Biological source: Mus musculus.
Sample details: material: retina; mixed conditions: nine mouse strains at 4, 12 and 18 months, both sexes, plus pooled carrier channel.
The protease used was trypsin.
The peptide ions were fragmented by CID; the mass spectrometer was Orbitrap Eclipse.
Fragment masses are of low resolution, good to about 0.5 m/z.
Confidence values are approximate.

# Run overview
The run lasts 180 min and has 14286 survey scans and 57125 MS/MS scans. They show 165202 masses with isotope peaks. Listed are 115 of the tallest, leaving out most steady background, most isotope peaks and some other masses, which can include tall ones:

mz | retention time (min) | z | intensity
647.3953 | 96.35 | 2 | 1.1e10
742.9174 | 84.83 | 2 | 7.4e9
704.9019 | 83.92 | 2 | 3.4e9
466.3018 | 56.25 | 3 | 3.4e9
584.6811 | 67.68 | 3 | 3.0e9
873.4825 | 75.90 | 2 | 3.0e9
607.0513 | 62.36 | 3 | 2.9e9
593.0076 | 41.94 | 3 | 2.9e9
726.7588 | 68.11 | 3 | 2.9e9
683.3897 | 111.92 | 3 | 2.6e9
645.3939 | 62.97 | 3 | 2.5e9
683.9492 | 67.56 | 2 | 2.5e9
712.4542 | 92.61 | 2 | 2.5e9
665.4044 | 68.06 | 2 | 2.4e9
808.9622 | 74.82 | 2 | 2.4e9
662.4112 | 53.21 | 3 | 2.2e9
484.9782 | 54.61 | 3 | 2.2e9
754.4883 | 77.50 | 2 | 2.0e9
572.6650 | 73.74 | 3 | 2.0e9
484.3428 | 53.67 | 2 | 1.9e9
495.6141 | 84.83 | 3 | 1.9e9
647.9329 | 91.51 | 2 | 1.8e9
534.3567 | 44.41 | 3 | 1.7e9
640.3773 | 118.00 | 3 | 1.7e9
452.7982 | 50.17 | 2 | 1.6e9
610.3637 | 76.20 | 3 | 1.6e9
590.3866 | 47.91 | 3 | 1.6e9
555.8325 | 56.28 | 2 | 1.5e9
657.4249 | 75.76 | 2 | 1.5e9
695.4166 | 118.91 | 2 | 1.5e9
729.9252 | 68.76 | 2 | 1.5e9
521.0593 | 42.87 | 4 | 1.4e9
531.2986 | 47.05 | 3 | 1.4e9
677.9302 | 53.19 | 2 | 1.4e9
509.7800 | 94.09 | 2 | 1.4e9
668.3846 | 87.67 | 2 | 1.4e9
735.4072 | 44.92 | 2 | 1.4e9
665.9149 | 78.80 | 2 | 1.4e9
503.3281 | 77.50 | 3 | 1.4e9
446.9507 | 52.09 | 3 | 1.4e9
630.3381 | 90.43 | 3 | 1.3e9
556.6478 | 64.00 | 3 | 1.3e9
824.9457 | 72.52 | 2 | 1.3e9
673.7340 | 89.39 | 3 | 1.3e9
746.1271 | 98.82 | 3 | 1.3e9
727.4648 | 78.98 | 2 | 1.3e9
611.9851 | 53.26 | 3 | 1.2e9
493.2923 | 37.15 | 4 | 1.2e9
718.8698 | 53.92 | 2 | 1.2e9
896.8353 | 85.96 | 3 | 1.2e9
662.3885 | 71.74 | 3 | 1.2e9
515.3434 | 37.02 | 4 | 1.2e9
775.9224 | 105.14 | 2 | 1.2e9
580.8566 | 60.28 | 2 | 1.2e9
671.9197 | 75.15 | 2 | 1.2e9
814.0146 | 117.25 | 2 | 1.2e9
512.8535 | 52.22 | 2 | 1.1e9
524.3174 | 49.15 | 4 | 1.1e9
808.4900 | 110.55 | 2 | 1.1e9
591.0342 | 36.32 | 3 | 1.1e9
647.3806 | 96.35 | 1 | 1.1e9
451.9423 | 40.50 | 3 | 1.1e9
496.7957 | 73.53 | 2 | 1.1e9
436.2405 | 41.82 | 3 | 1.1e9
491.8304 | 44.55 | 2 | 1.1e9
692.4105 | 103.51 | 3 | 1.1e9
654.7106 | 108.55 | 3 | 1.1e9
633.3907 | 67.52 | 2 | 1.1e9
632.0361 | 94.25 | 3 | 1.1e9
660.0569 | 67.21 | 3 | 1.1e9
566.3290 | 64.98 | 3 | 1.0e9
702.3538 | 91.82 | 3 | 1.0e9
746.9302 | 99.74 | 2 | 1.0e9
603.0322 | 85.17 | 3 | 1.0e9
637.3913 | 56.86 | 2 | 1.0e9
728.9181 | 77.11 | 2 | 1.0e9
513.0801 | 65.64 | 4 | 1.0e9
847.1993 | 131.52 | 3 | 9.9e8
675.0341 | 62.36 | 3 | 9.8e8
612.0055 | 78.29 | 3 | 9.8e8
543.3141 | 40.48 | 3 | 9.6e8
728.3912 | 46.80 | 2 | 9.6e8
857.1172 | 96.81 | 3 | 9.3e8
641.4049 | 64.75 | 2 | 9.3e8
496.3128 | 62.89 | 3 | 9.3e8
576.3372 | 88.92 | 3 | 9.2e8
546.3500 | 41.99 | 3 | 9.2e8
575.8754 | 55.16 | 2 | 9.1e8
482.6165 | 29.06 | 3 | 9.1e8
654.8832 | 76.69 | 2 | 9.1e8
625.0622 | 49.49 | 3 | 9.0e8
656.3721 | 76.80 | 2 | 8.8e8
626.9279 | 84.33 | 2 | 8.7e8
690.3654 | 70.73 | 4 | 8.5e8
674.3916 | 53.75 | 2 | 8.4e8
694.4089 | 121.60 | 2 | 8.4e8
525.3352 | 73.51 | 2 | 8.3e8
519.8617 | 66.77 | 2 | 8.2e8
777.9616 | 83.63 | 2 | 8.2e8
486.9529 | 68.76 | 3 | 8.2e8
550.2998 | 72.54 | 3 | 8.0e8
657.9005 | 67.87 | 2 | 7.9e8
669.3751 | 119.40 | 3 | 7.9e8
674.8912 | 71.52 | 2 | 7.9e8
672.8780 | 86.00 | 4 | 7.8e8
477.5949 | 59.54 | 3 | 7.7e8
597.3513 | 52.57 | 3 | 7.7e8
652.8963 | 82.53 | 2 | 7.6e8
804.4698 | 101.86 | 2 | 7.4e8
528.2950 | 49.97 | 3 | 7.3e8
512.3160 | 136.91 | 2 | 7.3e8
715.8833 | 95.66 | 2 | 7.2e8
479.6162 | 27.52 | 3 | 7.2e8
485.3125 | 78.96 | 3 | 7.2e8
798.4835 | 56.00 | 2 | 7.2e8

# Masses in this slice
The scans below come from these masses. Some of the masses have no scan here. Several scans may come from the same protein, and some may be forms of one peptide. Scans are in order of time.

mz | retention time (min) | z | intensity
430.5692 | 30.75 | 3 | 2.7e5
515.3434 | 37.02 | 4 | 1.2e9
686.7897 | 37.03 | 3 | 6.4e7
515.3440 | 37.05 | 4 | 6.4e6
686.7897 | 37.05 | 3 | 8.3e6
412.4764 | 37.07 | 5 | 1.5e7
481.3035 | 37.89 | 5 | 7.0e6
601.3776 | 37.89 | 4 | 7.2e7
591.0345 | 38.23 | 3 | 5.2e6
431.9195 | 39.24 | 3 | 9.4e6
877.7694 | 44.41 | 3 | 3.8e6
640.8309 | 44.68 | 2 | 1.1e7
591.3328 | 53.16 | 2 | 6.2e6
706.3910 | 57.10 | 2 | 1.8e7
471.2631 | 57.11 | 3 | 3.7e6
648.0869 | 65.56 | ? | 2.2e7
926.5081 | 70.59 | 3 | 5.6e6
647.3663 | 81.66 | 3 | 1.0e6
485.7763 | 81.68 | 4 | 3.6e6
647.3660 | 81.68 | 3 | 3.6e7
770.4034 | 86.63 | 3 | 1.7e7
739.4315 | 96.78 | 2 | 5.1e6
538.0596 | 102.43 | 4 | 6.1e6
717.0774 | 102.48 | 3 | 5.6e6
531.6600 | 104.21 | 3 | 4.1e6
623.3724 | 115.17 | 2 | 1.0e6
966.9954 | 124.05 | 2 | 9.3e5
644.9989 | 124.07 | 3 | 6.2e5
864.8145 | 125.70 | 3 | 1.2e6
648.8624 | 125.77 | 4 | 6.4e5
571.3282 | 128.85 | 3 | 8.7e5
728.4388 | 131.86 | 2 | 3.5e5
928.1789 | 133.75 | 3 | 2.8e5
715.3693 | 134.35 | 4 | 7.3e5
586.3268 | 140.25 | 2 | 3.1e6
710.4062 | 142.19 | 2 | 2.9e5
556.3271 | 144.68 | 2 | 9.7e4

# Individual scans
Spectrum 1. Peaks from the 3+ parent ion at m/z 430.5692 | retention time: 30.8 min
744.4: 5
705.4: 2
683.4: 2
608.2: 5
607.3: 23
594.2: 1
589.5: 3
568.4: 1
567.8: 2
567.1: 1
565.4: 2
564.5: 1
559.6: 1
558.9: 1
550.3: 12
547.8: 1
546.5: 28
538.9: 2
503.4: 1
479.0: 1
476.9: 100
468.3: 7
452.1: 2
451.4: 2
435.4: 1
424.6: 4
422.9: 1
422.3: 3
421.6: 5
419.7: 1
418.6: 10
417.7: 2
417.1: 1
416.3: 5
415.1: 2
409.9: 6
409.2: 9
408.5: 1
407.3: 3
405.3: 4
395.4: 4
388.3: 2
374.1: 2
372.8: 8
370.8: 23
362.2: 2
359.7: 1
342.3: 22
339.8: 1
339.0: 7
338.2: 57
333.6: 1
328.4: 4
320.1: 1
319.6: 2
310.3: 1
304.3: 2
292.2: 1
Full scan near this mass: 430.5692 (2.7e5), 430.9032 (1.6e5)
Candidate: [TMTpro]-IQHGPDYR (confidence 0.99)
Protein: Sodium/potassium-transporting ATPase subunit beta-3 (Atp1b3, P97370)
Fragment ions: 338.2: y2 | 342.3: b3^2 | 370.8: b4^2 | 372.8: y6^2 | 476.9: b6^2 | 546.5: b2 | 550.3: y4 | 607.3: y5 | 608.2: y5 iso1 | 744.4: y6

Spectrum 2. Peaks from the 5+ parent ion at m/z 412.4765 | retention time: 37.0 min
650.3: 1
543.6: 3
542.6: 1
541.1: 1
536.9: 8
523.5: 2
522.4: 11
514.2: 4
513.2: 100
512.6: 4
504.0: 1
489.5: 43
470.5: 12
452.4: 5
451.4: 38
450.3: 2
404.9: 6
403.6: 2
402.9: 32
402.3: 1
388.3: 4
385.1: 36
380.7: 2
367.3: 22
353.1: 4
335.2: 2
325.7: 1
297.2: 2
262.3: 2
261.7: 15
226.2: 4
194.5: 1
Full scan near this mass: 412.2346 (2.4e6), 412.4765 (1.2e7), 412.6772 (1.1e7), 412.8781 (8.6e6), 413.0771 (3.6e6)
Candidate: [TMTpro]-AK[TMTpro]K[TMTpro]PAGAAK[TMTpro] (confidence 0.95)
Protein: Histone H1.2 (H1-2, P15864) (or a close relative)
Fragment ions: 226.2: y1^2 | 261.7: y2^2 | 404.9: b2^2 | 451.4: y1 | 452.4: y1 iso1 | 470.5: b5^3 | 489.5: b6^3 | 513.2: b7^3 | 522.4: y2 | 523.5: y2 iso1 | 536.9: b8^3

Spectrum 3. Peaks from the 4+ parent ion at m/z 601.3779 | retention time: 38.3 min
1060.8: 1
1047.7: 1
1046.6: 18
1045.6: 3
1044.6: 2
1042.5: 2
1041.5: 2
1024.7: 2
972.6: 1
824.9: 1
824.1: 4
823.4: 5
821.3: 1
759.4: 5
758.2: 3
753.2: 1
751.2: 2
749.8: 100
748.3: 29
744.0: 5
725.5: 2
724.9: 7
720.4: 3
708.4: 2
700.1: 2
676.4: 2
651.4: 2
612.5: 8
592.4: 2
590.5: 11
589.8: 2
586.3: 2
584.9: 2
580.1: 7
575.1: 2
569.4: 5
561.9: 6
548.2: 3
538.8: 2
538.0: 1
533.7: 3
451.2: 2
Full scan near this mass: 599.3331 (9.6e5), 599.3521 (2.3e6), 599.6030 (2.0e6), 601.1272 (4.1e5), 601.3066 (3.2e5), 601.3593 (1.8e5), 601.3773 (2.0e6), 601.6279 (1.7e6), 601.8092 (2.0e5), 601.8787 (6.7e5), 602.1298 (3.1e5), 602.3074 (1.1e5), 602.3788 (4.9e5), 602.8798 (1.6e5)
Candidate: [TMTpro]-AASGEAK[TMTpro]PQAK[TMTpro]K[TMTpro] (confidence 0.90)
Protein: Histone H1.2 (H1-2, P15864)
Fragment ions: 590.5: y5^2 | 612.5: b7^2 | 720.4: b5 | 724.9: b9^2

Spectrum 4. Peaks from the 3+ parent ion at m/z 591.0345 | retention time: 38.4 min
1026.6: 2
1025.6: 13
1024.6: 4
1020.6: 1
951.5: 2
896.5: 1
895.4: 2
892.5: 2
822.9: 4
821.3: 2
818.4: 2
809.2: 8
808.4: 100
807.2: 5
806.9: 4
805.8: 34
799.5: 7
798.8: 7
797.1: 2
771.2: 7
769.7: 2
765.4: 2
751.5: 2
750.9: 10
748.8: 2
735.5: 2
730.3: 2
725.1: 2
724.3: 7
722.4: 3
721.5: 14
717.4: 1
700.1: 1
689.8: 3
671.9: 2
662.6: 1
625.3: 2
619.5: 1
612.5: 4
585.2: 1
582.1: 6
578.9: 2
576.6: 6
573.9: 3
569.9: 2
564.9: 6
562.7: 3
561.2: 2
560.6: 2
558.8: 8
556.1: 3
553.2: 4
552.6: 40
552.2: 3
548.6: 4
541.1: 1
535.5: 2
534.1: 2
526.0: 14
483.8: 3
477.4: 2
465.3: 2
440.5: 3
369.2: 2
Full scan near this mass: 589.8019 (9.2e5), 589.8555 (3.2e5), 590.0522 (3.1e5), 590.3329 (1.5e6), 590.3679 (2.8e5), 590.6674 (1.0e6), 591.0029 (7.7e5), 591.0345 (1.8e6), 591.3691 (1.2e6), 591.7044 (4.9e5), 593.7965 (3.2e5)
Candidate: [TMTpro]-K[TMTpro]AASGEAK[TMTpro]P (confidence 0.98)
Protein: Histone H1.2 (H1-2, P15864) (or a close relative)
Fragment ions: 548.6: y2 | 748.8: y4 | 805.8: y5 | 806.9: y5 iso1

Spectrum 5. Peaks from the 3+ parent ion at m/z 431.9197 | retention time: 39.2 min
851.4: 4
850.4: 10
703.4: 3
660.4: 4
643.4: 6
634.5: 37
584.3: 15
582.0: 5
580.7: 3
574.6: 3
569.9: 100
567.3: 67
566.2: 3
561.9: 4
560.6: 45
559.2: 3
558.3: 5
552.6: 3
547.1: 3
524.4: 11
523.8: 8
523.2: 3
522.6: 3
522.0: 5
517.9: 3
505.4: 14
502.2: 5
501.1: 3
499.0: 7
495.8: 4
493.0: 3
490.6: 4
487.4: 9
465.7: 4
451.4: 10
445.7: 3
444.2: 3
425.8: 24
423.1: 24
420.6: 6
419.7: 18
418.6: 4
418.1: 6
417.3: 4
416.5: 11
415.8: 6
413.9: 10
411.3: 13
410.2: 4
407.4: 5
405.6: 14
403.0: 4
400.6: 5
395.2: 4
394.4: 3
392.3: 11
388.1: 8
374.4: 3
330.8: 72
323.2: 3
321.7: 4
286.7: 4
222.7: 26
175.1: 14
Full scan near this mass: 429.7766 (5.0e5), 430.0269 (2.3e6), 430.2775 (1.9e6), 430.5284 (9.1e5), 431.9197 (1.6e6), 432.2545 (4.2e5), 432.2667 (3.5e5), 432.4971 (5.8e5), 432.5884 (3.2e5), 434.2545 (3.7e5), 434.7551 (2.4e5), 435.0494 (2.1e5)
Candidate: [TMTpro]-SIESEIRR (confidence 0.99)
Protein: Transitional endoplasmic reticulum ATPase (Vcp, Q01853)
Fragment ions: 175.1: y1 | 222.7: y3^2 | 330.8: y5^2 | 392.3: b1 | 395.2: y6^2 | 425.8: b5^2 | 444.2: y3 | 487.4: b2-H2O | 505.4: b2 | 560.6: b7^2 | 634.5: b3 | 660.4: y5 | 850.4: b5 | 851.4: b5 iso1

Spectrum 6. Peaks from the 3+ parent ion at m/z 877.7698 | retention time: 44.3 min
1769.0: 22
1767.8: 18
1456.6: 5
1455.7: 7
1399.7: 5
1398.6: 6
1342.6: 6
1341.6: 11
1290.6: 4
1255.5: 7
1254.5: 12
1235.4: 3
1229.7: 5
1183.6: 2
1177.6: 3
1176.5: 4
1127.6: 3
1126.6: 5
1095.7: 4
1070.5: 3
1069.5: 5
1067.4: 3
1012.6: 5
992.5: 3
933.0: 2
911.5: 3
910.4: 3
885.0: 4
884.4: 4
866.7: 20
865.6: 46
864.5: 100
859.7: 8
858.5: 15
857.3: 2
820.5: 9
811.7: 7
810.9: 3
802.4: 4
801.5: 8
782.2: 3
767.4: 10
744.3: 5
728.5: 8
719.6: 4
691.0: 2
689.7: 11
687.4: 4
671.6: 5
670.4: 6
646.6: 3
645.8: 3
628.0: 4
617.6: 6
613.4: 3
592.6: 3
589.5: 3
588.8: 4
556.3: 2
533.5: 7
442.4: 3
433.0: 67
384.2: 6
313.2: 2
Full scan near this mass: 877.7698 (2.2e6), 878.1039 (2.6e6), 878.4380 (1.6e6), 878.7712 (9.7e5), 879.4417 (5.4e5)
Candidate: [TMTpro]-GGGGPGGGGPGGGGASGGPSQPPGGGGPGIR (confidence 0.99)
Protein: Far upstream element-binding protein 2 (Khsrp, Q3U0V1)
Fragment ions: 384.2: y9^2 | 433.0: y10^2 | 442.4: y4 | 533.5: b4 | 556.3: y6 | 588.8: y13^2 | 613.4: y7 | 628.0: b15^2 | 645.8: y15^2 | 670.4: y8 | 687.4: b6 | 689.7: y16^2 | 691.0: b17-H2O^2 | 728.5: b18^2 | 744.3: b7 | 767.4: y9 | 782.2: y19^2 | 801.5: b8 | 802.4: b8 iso1 | 820.5: b20^2 | 858.5: b9 | 859.7: b9 iso1 | 864.5: y10 | 865.6: y10 iso1 | 884.4: b21^2 | 933.0: b22^2 | 992.5: y11 | 1012.6: b11 | 1069.5: b12 | 1070.5: b12 iso1 | 1095.7: b27^2 | 1126.6: b13 | 1127.6: b13 iso1 | 1176.5: y13 | 1177.6: y13 iso1 | 1183.6: b14 | 1254.5: b15 | 1255.5: b15 iso1 | 1290.6: y15 | 1341.6: b16 | 1342.6: b16 iso1 | 1398.6: b17 | 1399.7: b17 iso1 | 1455.7: b18 | 1456.6: b18 iso1 | 1767.8: b21 | 1769.0: b21 iso1

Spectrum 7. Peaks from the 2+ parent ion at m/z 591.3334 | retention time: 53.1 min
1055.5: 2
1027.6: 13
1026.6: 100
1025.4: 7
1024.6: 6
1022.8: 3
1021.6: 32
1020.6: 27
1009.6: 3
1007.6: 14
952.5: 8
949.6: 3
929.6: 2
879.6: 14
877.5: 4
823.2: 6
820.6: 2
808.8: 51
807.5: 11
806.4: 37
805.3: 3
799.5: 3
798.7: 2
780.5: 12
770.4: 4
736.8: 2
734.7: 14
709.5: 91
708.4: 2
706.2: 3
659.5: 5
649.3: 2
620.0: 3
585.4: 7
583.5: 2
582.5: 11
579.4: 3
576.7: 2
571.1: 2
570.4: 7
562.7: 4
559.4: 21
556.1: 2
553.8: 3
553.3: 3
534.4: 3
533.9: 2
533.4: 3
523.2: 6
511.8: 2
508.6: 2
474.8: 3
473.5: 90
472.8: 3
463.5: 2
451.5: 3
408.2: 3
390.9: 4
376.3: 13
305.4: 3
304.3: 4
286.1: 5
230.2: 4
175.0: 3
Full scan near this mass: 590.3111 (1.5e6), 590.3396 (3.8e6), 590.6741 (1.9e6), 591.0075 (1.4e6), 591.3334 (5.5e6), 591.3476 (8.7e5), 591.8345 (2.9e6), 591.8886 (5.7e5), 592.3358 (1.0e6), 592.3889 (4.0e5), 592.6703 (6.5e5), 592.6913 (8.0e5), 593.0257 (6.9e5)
Candidate: [TMTpro]-AFADAVQR (confidence 0.99)
Protein: Far upstream element-binding protein 2 (Khsrp, Q3U0V1)
Fragment ions: 376.3: b1 | 473.5: y4 | 570.4: y5-H2O | 582.5: precursor-H2O^2 | 659.5: y6 | 709.5: b4 | 780.5: b5 | 806.4: y7 | 807.5: y7 iso1 | 879.6: b6 | 1007.6: b7

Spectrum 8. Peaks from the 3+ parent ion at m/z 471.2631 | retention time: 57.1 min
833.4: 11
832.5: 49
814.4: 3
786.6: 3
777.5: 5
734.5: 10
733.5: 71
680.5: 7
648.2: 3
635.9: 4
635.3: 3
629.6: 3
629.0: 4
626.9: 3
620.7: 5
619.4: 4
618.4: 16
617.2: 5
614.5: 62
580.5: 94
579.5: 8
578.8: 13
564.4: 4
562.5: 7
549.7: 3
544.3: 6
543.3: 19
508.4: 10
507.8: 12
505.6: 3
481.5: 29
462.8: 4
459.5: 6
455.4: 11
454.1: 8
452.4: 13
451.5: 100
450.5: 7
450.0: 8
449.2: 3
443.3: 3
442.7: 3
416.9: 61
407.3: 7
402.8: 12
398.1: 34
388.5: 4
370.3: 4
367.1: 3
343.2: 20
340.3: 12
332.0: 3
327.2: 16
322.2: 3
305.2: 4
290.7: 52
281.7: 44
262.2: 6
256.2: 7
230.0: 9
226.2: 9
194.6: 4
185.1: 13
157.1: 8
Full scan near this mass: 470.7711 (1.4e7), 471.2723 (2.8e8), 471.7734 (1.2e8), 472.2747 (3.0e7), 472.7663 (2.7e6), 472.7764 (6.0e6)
Candidate: ALAAAGYDVEK[TMTpro] (confidence 0.99)
Protein: Histone H1.2 (H1-2, P15864) (or a close relative)
Fragment ions: 157.1: a2 | 185.1: b2 | 226.2: y1^2 | 256.2: b3 | 290.7: y2^2 | 327.2: b4 | 340.3: y3^2 | 398.1: y4^2 or b5 | 416.9: b9^2 | 451.5: y1 | 452.4: y1 iso1 | 455.4: b6 | 481.5: b10^2 | 507.8: y6^2 | 543.3: y7^2 | 562.5: y2-H2O | 578.8: y8^2 | 580.5: y2 | 614.5: y9^2 | 618.4: b7 | 619.4: b7 iso1 | 733.5: b8 | 734.5: b8 iso1 | 832.5: b9 | 833.4: b9 iso1

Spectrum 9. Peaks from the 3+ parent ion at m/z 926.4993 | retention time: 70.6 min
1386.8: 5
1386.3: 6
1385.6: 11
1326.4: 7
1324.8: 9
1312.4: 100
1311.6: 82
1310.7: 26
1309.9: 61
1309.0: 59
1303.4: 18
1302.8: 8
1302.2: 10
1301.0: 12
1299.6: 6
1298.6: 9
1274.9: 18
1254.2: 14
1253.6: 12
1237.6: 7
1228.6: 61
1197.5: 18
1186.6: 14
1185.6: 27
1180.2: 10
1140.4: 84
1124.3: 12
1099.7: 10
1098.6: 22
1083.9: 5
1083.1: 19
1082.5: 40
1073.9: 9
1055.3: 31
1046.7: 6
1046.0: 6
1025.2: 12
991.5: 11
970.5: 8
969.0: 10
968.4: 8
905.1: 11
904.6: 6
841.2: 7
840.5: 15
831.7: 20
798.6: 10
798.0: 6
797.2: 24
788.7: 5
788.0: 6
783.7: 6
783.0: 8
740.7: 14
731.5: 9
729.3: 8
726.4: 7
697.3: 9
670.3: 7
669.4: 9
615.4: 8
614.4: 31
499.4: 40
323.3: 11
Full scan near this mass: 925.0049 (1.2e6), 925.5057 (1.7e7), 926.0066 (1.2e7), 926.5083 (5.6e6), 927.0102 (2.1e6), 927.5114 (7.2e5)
Candidate: [TMTpro]-DIRGAVEAAHQAAPGWGAQSPRAR isolated at M+1 (confidence 0.50); alternatively [TMTpro]-PRPFLPSQEPSMGSRHQRLPR (confidence 0.10)
Different peptides fit this precursor.
Protein: Aldehyde dehydrogenase family 16 member A1 (Aldh16a1, Q571I9), if the peptide is right
Fragment ions, assuming the first: 499.4: y4 | 729.3: b4-NH3 | 798.0: b13^2 | 968.4: b16^2 | 1098.6: b8-H2O | 1099.7: b8-H2O iso1 | 1253.6: y12 | 1324.8: b10 or y13

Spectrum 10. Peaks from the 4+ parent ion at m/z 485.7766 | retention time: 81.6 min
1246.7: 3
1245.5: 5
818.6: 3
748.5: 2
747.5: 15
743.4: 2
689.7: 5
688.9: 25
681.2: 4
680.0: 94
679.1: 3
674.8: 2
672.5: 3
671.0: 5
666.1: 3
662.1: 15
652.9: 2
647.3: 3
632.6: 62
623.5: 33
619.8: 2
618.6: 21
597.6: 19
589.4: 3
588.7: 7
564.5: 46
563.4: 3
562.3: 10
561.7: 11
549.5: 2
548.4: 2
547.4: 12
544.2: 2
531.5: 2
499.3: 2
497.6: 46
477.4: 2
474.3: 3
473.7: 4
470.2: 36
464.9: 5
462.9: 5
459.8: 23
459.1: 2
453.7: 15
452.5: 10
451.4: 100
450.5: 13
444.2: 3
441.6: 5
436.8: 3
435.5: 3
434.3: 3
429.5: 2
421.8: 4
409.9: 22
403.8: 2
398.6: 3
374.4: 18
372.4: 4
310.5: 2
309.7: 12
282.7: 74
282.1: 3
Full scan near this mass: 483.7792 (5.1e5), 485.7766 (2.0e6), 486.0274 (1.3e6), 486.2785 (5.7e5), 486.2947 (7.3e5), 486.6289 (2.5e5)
Candidate: [TMTpro]-ELAEAQDDSILK[TMTpro] (confidence 0.99)
Protein: ATP synthase F(0) complex subunit e, mitochondrial (Atp5me, Q06185)
Fragment ions: 282.7: y2^2 | 309.7: b3^2 | 409.9: b5^2 | 434.3: b1 | 451.4: y1 | 452.5: y1 iso1 | 464.9: b6-H2O^2 | 473.7: b6^2 | 497.6: y6^2 | 531.5: b7^2 | 547.4: b2 | 548.4: b2 iso1 | 561.7: y7^2 | 564.5: y2 | 597.6: y8^2 | 618.6: b3 | 623.5: b9-H2O^2 | 632.6: b9^2 | 662.1: y9^2 | 680.0: b10-H2O^2 | 747.5: b4 | 748.5: b4 iso1 | 818.6: b5

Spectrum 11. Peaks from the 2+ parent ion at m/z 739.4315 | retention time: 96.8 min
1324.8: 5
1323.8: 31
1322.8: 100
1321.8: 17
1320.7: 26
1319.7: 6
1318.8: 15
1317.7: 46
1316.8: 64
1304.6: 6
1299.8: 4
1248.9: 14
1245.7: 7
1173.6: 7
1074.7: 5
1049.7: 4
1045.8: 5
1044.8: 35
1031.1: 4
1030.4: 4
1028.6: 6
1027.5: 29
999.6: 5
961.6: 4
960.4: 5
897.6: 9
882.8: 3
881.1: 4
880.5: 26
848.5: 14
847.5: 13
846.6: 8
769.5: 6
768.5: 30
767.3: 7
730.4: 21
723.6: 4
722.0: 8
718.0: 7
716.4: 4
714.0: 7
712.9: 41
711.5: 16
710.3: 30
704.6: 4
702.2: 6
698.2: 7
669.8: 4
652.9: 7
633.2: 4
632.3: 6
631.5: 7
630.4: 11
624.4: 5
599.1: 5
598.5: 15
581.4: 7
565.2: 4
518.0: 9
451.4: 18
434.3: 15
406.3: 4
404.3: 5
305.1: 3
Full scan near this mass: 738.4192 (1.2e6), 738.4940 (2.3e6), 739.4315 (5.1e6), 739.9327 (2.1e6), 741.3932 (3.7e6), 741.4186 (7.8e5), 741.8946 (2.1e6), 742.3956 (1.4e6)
Candidate: [TMTpro]-EFEGLFK[TMTpro] (confidence 0.99)
Protein: Ubiquitin-like modifier-activating enzyme 1 (Uba1, Q02053) (or a close relative)
Fragment ions: 406.3: a1 | 434.3: b1 | 451.4: y1 | 598.5: y2 | 710.3: b3 | 711.5: y3 | 730.4: precursor-H2O^2 | 767.3: b4 | 768.5: y4 | 769.5: y4 iso1 | 880.5: b5 | 897.6: y5 | 999.6: a6 | 1027.5: b6 | 1028.6: b6 iso1 | 1044.8: y6 | 1045.8: y6 iso1

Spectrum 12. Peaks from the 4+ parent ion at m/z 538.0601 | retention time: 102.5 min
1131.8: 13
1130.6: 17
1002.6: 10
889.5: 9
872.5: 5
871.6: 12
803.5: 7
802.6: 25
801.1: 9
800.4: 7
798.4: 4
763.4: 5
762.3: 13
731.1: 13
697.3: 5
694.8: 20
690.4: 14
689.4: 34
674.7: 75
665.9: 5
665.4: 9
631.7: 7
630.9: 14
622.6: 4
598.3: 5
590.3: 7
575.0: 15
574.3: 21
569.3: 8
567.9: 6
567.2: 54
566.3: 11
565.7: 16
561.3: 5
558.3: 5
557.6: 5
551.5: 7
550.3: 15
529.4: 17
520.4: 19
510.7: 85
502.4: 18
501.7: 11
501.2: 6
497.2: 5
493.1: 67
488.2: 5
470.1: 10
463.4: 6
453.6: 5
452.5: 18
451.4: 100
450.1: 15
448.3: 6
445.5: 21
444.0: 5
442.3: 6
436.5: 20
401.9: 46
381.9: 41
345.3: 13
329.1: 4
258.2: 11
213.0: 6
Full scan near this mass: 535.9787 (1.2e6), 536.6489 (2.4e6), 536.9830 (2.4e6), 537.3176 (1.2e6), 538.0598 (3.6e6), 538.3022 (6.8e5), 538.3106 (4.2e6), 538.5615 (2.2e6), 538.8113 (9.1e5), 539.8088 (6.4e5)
Candidate: [TMTpro]-LGDVISIQPC[Carbamidomethyl]PDVK[TMTpro] (confidence 0.99)
Protein: Transitional endoplasmic reticulum ATPase (Vcp, Q01853)
Fragment ions: 345.3: b4^2 | 381.9: y4^2 | 401.9: b5^2 | 451.4: y1 | 452.5: y1 iso1 | 493.1: b7-H2O^2 | 501.7: b7^2 | 510.7: y6^2 | 550.3: y2 | 551.5: y2 iso1 | 574.3: y7^2 | 590.3: b3 | 630.9: y8^2 | 665.4: y3 | 674.7: y9^2 | 689.4: b4 | 690.4: b4 iso1 | 694.8: b10^2 | 731.1: y10^2 | 762.3: y4 | 763.4: y4 iso1 | 800.4: b12^2 | 802.6: b5 | 803.5: b5 iso1 | 871.6: b6-H2O | 872.5: b6-H2O iso1 | 889.5: b6 | 1002.6: b7 | 1130.6: b8 | 1131.8: b8 iso1

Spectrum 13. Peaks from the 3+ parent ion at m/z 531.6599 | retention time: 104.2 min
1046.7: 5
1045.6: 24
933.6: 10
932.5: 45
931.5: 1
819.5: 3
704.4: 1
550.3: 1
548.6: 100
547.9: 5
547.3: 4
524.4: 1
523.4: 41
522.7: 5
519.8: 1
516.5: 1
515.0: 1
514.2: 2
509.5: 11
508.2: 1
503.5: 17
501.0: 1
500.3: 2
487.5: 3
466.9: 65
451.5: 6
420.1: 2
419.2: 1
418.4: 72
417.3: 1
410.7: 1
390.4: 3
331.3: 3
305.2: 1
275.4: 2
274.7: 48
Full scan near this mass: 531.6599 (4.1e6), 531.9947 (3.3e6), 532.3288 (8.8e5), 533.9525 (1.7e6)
Candidate: [TMTpro]-ENIRDIPK[TMTpro] (confidence 0.25)
Protein: Intermembrane lipid transfer protein VPS13B (Vps13b, Q80TY5), if the peptide is right
Fragment ions: 274.7: y2^2 or b2^2 | 451.5: y1 | 466.9: y5^2 or b5^2 | 523.4: y6^2 or b6^2 | 548.6: y2 | 932.5: y5 or b5 | 1045.6: b6 or y6

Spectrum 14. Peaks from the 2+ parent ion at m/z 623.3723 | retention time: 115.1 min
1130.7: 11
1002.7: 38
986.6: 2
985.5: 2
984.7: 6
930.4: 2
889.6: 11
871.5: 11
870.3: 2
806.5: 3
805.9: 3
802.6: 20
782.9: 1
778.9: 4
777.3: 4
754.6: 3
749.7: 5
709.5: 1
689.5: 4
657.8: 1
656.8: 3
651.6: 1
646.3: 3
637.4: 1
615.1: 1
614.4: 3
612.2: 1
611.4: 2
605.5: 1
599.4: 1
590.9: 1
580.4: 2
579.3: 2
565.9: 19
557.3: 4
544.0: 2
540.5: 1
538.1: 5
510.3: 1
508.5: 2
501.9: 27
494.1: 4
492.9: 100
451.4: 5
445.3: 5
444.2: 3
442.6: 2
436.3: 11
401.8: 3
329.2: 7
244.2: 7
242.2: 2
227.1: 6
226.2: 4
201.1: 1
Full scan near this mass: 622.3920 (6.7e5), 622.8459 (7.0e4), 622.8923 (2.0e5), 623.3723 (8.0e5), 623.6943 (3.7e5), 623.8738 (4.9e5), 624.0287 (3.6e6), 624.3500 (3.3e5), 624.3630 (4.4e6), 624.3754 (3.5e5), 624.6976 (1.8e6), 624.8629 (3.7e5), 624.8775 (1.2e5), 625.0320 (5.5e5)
Against scan 12, this peptide measures about 903.48 Da lighter. Shared peaks include that scan's b4, b5, b6, b7 and b8.
Candidate: [TMTpro]-LGDVISIQP (confidence 0.99)
Protein: Transitional endoplasmic reticulum ATPase (Vcp, Q01853)
Fragment ions: 226.2: y2-H2O | 227.1: y2-NH3 | 244.2: y2 | 444.2: y4 | 557.3: y5 | 614.4: precursor-H2O^2 | 689.5: b4 | 802.6: b5 | 871.5: b6-H2O | 889.6: b6 | 984.7: b7-H2O | 985.5: b7-H2O iso1 | 1002.7: b7 | 1130.7: b8

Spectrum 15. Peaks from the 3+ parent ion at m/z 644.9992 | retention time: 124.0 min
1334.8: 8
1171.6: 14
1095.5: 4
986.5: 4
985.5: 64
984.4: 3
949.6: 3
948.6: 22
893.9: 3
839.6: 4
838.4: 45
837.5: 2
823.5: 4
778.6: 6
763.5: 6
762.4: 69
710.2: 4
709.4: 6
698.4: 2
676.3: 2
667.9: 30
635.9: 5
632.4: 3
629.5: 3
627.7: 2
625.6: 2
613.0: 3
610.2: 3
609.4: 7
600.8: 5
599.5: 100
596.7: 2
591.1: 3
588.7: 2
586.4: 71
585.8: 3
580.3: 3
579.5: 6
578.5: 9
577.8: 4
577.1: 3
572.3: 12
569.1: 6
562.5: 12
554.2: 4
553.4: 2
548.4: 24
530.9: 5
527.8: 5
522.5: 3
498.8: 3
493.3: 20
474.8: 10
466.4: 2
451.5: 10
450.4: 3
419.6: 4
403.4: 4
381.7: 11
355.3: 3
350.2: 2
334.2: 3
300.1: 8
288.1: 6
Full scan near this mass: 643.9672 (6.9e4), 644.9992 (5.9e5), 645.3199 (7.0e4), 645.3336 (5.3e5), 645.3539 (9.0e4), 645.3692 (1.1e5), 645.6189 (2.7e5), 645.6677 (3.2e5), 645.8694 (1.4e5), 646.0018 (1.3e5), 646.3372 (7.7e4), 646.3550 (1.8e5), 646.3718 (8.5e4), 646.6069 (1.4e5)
Candidate: [TMTpro]-QEFEFWYPVDLR (confidence 0.99)
Protein: Leucine--tRNA ligase, cytoplasmic (Lars1, Q8BMJ2)
Fragment ions: 288.1: y2 | 300.1: y5^2 | 381.7: y6^2 | 403.4: y3 | 474.8: y7^2 | 493.3: b5^2 | 548.4: y8^2 | 562.5: b2 | 586.4: b6^2 | 599.5: y5 | 613.0: y9^2 | 667.9: b7^2 | 709.4: b3 | 762.4: y6 | 763.5: y6 iso1 | 823.5: b10^2 | 838.4: b4 | 839.6: b4 iso1 | 948.6: y7 | 949.6: y7 iso1 | 985.5: b5 | 986.5: b5 iso1 | 1095.5: y8 | 1171.6: b6 | 1334.8: b7

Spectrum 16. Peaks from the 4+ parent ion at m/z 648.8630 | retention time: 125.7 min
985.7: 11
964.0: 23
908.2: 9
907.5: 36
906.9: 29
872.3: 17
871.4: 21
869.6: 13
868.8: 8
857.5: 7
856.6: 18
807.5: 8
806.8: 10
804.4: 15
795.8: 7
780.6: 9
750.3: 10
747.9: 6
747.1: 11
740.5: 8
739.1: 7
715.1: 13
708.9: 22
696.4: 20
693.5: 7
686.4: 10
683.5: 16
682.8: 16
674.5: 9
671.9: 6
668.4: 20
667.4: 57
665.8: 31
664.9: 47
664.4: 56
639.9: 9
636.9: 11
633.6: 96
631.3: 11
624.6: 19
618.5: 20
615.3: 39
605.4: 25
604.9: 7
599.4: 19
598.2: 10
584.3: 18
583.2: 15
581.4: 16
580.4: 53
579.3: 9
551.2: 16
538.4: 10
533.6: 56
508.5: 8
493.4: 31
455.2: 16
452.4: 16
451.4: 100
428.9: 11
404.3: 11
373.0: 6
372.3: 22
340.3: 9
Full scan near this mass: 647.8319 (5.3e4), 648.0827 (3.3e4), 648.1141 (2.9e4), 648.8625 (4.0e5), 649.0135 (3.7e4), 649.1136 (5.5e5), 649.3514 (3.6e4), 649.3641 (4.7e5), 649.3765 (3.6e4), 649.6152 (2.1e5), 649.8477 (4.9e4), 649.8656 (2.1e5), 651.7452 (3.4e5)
Candidate: [TMTpro]-VELPLEDQVGDLEALSEK[TMTpro] (confidence 0.99)
Protein: A-kinase anchor protein 12 (Akap12, Q9WTQ5)
Fragment ions: 404.3: b1 | 451.4: y1 | 452.4: y1 iso1 | 580.4: y2 | 581.4: y2 iso1 | 604.9: y8^2 | 618.5: a3 | 633.6: y9^2 | 664.4: b9^2 | 667.4: y3 | 668.4: y3 iso1 | 682.8: y10^2 | 747.1: y11^2 | 780.6: y4 | 804.4: y12^2 | 856.6: b5 | 857.5: b5 iso1 | 871.4: b13^2

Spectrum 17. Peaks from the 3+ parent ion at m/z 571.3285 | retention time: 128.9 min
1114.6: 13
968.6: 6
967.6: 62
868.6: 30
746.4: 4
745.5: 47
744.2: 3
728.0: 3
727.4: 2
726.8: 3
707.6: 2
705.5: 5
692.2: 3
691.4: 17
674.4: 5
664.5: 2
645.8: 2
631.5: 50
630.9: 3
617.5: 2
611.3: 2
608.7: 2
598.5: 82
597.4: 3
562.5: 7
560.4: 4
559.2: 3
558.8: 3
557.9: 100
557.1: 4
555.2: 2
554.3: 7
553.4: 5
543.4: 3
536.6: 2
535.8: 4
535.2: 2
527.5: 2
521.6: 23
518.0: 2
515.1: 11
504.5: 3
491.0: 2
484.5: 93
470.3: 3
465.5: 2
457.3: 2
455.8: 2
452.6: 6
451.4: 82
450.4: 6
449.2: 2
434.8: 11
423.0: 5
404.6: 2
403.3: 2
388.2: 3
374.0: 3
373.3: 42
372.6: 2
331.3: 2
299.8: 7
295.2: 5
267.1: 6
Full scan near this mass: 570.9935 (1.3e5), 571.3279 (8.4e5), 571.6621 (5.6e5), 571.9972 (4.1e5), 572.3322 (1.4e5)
Candidate: [TMTpro]-VWDYVFFK[TMTpro] (confidence 0.99)
Protein: Leucine--tRNA ligase, cytoplasmic (Lars1, Q8BMJ2)
Fragment ions: 299.8: y2^2 | 373.3: y3^2 | 423.0: y4^2 | 434.8: b4^2 | 451.4: y1 | 452.6: y1 iso1 | 484.5: b5^2 | 504.5: y5^2 | 557.9: b6^2 | 598.5: y2 | 631.5: b7^2 | 705.5: b3 | 745.5: y3 | 746.4: y3 iso1 | 868.6: b4 | 967.6: b5 | 968.6: b5 iso1 | 1114.6: b6

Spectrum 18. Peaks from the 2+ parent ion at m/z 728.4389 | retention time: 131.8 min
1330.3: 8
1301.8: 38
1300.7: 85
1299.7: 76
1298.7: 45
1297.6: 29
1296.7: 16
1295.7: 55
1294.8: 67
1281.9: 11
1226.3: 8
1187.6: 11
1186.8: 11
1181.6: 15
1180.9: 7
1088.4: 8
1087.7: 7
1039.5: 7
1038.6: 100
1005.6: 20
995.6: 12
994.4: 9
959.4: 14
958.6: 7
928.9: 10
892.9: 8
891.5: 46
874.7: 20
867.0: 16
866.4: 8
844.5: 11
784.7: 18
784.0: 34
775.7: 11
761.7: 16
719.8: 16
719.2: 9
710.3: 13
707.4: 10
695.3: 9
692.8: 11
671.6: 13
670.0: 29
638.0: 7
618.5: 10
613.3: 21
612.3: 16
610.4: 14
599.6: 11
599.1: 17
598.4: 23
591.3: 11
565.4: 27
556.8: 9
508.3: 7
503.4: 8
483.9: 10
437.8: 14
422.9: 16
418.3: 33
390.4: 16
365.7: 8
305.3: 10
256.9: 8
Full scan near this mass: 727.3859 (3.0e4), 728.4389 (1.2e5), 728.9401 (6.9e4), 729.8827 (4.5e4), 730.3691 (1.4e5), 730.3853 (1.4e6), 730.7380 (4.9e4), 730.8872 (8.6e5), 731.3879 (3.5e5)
Candidate: [TMTpro]-IFPVLMLYR (confidence 0.99)
Protein: Lactamase, beta-like 1 (Lactbl1, S4R213)
Fragment ions: 390.4: a1 | 418.3: b1 | 565.4: b2 | 695.3: y5 | 874.7: b5 | 891.5: y7 | 1005.6: b6 | 1038.6: y8 | 1039.5: y8 iso1 | 1281.9: b8

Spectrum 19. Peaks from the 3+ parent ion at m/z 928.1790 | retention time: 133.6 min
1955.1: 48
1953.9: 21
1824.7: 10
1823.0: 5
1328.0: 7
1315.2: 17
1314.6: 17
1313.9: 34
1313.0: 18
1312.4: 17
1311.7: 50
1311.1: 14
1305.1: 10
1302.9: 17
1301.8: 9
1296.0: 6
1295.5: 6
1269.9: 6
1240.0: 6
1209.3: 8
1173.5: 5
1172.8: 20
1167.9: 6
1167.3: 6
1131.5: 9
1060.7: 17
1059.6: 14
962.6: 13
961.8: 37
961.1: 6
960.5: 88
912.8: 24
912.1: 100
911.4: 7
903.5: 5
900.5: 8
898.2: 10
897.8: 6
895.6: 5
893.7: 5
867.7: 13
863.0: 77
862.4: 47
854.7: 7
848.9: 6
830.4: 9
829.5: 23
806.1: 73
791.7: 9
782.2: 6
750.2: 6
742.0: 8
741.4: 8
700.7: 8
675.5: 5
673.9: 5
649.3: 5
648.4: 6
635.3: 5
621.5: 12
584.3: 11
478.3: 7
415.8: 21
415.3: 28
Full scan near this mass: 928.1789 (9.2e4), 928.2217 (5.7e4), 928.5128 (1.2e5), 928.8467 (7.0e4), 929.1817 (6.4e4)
Candidate: [TMTpro]-GVRPDPLQQWELVPIEVFEAR (confidence 0.99)
Protein: Myotubularin-related protein 5 (Sbf1, Q6ZPE2)
Fragment ions: 415.3: b5^2 | 584.3: b8^2 | 621.5: y5 | 648.4: b9^2 | 741.4: b10^2 | 750.2: y6 | 806.1: b11^2 | 829.5: b5 | 830.4: b5 iso1 | 862.4: b12^2 | 912.1: b13^2 | 960.5: y8 | 1059.6: y9 | 1131.5: b17^2 | 1172.8: y10 | 1301.8: y11 | 1305.1: b20^2 | 1823.0: b13 | 1953.9: y16

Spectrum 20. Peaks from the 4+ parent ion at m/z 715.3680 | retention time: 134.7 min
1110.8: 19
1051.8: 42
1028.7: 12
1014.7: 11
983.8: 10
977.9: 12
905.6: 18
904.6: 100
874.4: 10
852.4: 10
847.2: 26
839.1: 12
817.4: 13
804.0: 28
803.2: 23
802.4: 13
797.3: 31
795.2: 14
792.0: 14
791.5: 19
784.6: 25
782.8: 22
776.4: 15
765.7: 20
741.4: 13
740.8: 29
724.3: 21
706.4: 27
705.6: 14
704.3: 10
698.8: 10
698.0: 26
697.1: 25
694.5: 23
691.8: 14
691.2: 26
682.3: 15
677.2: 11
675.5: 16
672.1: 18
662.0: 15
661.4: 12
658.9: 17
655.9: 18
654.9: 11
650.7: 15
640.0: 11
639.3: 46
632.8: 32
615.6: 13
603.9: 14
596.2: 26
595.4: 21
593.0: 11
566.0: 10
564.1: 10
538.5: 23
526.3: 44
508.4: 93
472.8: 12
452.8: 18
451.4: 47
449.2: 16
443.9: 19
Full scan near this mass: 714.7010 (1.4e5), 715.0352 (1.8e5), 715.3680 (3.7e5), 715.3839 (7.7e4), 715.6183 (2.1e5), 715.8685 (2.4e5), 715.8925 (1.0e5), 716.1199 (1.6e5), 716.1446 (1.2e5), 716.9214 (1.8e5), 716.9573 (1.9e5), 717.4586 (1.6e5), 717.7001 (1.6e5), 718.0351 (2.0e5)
Candidate: [TMTpro]-LGSLTQFPNFETAC[Carbamidomethyl]WYMGK[TMTpro] (confidence 0.90)
Protein: Lysine-specific demethylase PHF2 (Phf2, Q9WTU0)
Fragment ions: 451.4: y1 | 508.4: y2 | 526.3: b7^2 | 639.3: y3 | 675.5: b4 | 705.6: b10^2 | 802.4: y4 | 904.6: b6 or y12^2 | 977.9: y13^2 | 1051.8: b7 | 1110.8: b16^2

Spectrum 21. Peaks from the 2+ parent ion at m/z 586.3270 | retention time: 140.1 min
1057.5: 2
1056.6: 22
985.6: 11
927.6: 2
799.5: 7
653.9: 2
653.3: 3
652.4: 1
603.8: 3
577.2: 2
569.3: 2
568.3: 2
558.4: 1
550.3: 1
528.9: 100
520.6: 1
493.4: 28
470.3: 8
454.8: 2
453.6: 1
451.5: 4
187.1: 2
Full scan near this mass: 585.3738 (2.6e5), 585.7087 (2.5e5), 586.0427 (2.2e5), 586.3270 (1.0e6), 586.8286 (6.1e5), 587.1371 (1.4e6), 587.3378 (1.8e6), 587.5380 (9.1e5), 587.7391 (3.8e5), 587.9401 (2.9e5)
Candidate: [TMTpro]-TVFFWAP (confidence 0.99)
Protein: Mitochondrial pyruvate carrier 2 (Mpc2, Q9D023)
Fragment ions: 187.1: y2 | 652.4: b3 | 799.5: b4 | 985.6: b5 | 1056.6: b6 | 1057.5: b6 iso1

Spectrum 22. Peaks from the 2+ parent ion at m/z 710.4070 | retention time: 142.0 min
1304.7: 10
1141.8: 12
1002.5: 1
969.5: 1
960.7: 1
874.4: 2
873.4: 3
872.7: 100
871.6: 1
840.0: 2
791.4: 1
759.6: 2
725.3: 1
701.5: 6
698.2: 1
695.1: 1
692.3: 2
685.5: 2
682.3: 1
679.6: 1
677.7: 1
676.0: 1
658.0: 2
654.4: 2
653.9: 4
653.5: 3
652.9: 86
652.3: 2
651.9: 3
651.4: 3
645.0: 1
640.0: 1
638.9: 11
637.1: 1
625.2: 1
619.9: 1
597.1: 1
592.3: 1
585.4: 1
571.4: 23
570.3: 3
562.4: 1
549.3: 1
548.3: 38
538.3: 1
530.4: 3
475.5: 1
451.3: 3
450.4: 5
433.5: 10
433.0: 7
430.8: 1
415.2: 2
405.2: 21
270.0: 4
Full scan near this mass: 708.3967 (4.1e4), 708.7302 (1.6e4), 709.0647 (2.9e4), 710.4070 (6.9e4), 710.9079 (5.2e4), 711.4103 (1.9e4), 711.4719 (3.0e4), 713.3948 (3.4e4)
Candidate: [TMTpro]-IIDLIPDGYP (confidence 0.99)
Protein: Sodium/potassium-transporting ATPase subunit beta-3 (Atp1b3, P97370)
Fragment ions: 451.3: y4 | 530.4: y5-H2O | 548.3: y5 | 549.3: y5 iso1 | 701.5: precursor-H2O^2 | 759.6: b4 | 872.7: b5 | 1141.8: b8 | 1304.7: b9

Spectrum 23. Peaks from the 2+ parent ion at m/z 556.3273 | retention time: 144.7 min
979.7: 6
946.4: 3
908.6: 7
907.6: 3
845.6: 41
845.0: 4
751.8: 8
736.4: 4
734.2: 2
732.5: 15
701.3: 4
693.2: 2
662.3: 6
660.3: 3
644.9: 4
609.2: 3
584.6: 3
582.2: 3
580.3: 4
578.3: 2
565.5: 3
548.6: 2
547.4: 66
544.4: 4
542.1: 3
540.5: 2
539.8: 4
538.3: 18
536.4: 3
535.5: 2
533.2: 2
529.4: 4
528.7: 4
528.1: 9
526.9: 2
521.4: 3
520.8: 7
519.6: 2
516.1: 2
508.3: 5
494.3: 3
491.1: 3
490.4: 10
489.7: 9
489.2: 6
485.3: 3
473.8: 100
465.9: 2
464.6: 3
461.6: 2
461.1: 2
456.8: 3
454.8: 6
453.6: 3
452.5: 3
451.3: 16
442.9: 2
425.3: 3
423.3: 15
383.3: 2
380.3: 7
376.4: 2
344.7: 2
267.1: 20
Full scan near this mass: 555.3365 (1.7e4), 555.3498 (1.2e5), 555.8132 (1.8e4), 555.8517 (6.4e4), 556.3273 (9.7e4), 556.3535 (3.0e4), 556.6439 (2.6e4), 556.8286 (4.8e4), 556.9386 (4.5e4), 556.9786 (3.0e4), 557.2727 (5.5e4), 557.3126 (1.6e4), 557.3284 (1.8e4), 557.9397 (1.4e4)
Candidate: [TMTpro]-AWGILTF (confidence 0.85)
Protein: Small ribosomal subunit protein mS34 (Mrps34, Q9JIK9)
Fragment ions: 267.1: y2 | 376.4: b1 | 380.3: y3 | 544.4: b2-H2O | 547.4: precursor-H2O^2 | 732.5: b4 | 736.4: y6 | 845.6: b5

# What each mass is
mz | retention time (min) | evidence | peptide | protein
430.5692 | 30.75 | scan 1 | [TMTpro]-IQHGPDYR | Atp1b3
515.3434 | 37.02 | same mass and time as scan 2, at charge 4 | [TMTpro]-AK[TMTpro]K[TMTpro]PAGAAK[TMTpro] | H1-2 (or a close relative)
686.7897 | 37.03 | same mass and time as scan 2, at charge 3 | [TMTpro]-AK[TMTpro]K[TMTpro]PAGAAK[TMTpro] | H1-2 (or a close relative)
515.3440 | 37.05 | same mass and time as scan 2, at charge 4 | [TMTpro]-AK[TMTpro]K[TMTpro]PAGAAK[TMTpro] | H1-2 (or a close relative)
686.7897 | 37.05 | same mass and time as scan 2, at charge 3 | [TMTpro]-AK[TMTpro]K[TMTpro]PAGAAK[TMTpro] | H1-2 (or a close relative)
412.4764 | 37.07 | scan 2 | [TMTpro]-AK[TMTpro]K[TMTpro]PAGAAK[TMTpro] | H1-2 (or a close relative)
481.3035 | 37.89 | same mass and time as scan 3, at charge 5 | [TMTpro]-AASGEAK[TMTpro]PQAK[TMTpro]K[TMTpro] | H1-2
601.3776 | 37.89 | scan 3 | [TMTpro]-AASGEAK[TMTpro]PQAK[TMTpro]K[TMTpro] | H1-2
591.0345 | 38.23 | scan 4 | [TMTpro]-K[TMTpro]AASGEAK[TMTpro]P | H1-2 (or a close relative)
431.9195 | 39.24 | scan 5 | [TMTpro]-SIESEIRR | Vcp
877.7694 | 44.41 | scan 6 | [TMTpro]-GGGGPGGGGPGGGGASGGPSQPPGGGGPGIR | Khsrp
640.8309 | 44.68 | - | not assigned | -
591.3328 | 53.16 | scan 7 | [TMTpro]-AFADAVQR | Khsrp
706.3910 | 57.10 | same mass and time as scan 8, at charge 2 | ALAAAGYDVEK[TMTpro] | H1-2 (or a close relative)
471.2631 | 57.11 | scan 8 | ALAAAGYDVEK[TMTpro] | H1-2 (or a close relative)
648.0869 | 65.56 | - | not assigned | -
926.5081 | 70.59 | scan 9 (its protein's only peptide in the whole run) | [TMTpro]-DIRGAVEAAHQAAPGWGAQSPRAR isolated at M+1 (uncertain) | Aldh16a1, if the peptide is right (rests on one peptide)
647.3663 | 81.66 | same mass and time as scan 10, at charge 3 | [TMTpro]-ELAEAQDDSILK[TMTpro] | Atp5me
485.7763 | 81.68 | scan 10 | [TMTpro]-ELAEAQDDSILK[TMTpro] | Atp5me
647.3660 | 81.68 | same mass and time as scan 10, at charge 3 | [TMTpro]-ELAEAQDDSILK[TMTpro] | Atp5me
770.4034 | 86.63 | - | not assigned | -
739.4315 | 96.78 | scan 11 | [TMTpro]-EFEGLFK[TMTpro] | Uba1 (or a close relative)
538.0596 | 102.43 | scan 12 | [TMTpro]-LGDVISIQPC[Carbamidomethyl]PDVK[TMTpro] | Vcp
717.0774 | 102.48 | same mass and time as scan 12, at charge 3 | [TMTpro]-LGDVISIQPC[Carbamidomethyl]PDVK[TMTpro] | Vcp
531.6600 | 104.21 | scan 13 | [TMTpro]-ENIRDIPK[TMTpro] (only a guess) | Vps13b, if the peptide is right
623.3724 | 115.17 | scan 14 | [TMTpro]-LGDVISIQP | Vcp
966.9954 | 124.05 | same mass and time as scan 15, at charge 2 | [TMTpro]-QEFEFWYPVDLR | Lars1
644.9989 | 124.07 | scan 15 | [TMTpro]-QEFEFWYPVDLR | Lars1
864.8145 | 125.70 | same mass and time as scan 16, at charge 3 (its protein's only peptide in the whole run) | [TMTpro]-VELPLEDQVGDLEALSEK[TMTpro] | Akap12 (rests on one peptide)
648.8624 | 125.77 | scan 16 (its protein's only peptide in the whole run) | [TMTpro]-VELPLEDQVGDLEALSEK[TMTpro] | Akap12 (rests on one peptide)
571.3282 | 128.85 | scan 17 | [TMTpro]-VWDYVFFK[TMTpro] | Lars1
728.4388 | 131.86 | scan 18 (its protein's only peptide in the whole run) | [TMTpro]-IFPVLMLYR | Lactbl1 (rests on one peptide)
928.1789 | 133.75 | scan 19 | [TMTpro]-GVRPDPLQQWELVPIEVFEAR | Sbf1
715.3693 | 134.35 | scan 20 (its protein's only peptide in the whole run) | [TMTpro]-LGSLTQFPNFETAC[Carbamidomethyl]WYMGK[TMTpro] | Phf2 (rests on one peptide)
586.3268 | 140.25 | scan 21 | [TMTpro]-TVFFWAP | Mpc2
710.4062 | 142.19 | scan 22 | [TMTpro]-IIDLIPDGYP | Atp1b3
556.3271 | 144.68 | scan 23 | [TMTpro]-AWGILTF | Mrps34

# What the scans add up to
- Scans 1 and 22: 2 peptides of Sodium/potassium-transporting ATPase subunit beta-3 (Atp1b3, P97370). These scans cover residues 135-142 and 178-187 of its 278 residues.
- Scans 2, 3, 4 and 8: 4 peptides of Histone H1.2 (H1-2, P15864). These scans cover residues 65-75, 110-122 and 128-136 of its 212 residues. 3 of the peptides could also come from a close relative.
- Scans 5, 12 and 14: 3 peptides of Transitional endoplasmic reticulum ATPase (Vcp, Q01853). These scans cover residues 96-109 and 702-709 of its 806 residues.
- Scans 6 and 7: 2 peptides of Far upstream element-binding protein 2 (Khsrp, Q3U0V1). These scans cover residues 41-71 and 74-81 of its 748 residues.
- Scans 15 and 17: 2 peptides of Leucine--tRNA ligase, cytoplasmic (Lars1, Q8BMJ2). These scans cover residues 636-643 and 662-673 of its 1178 residues.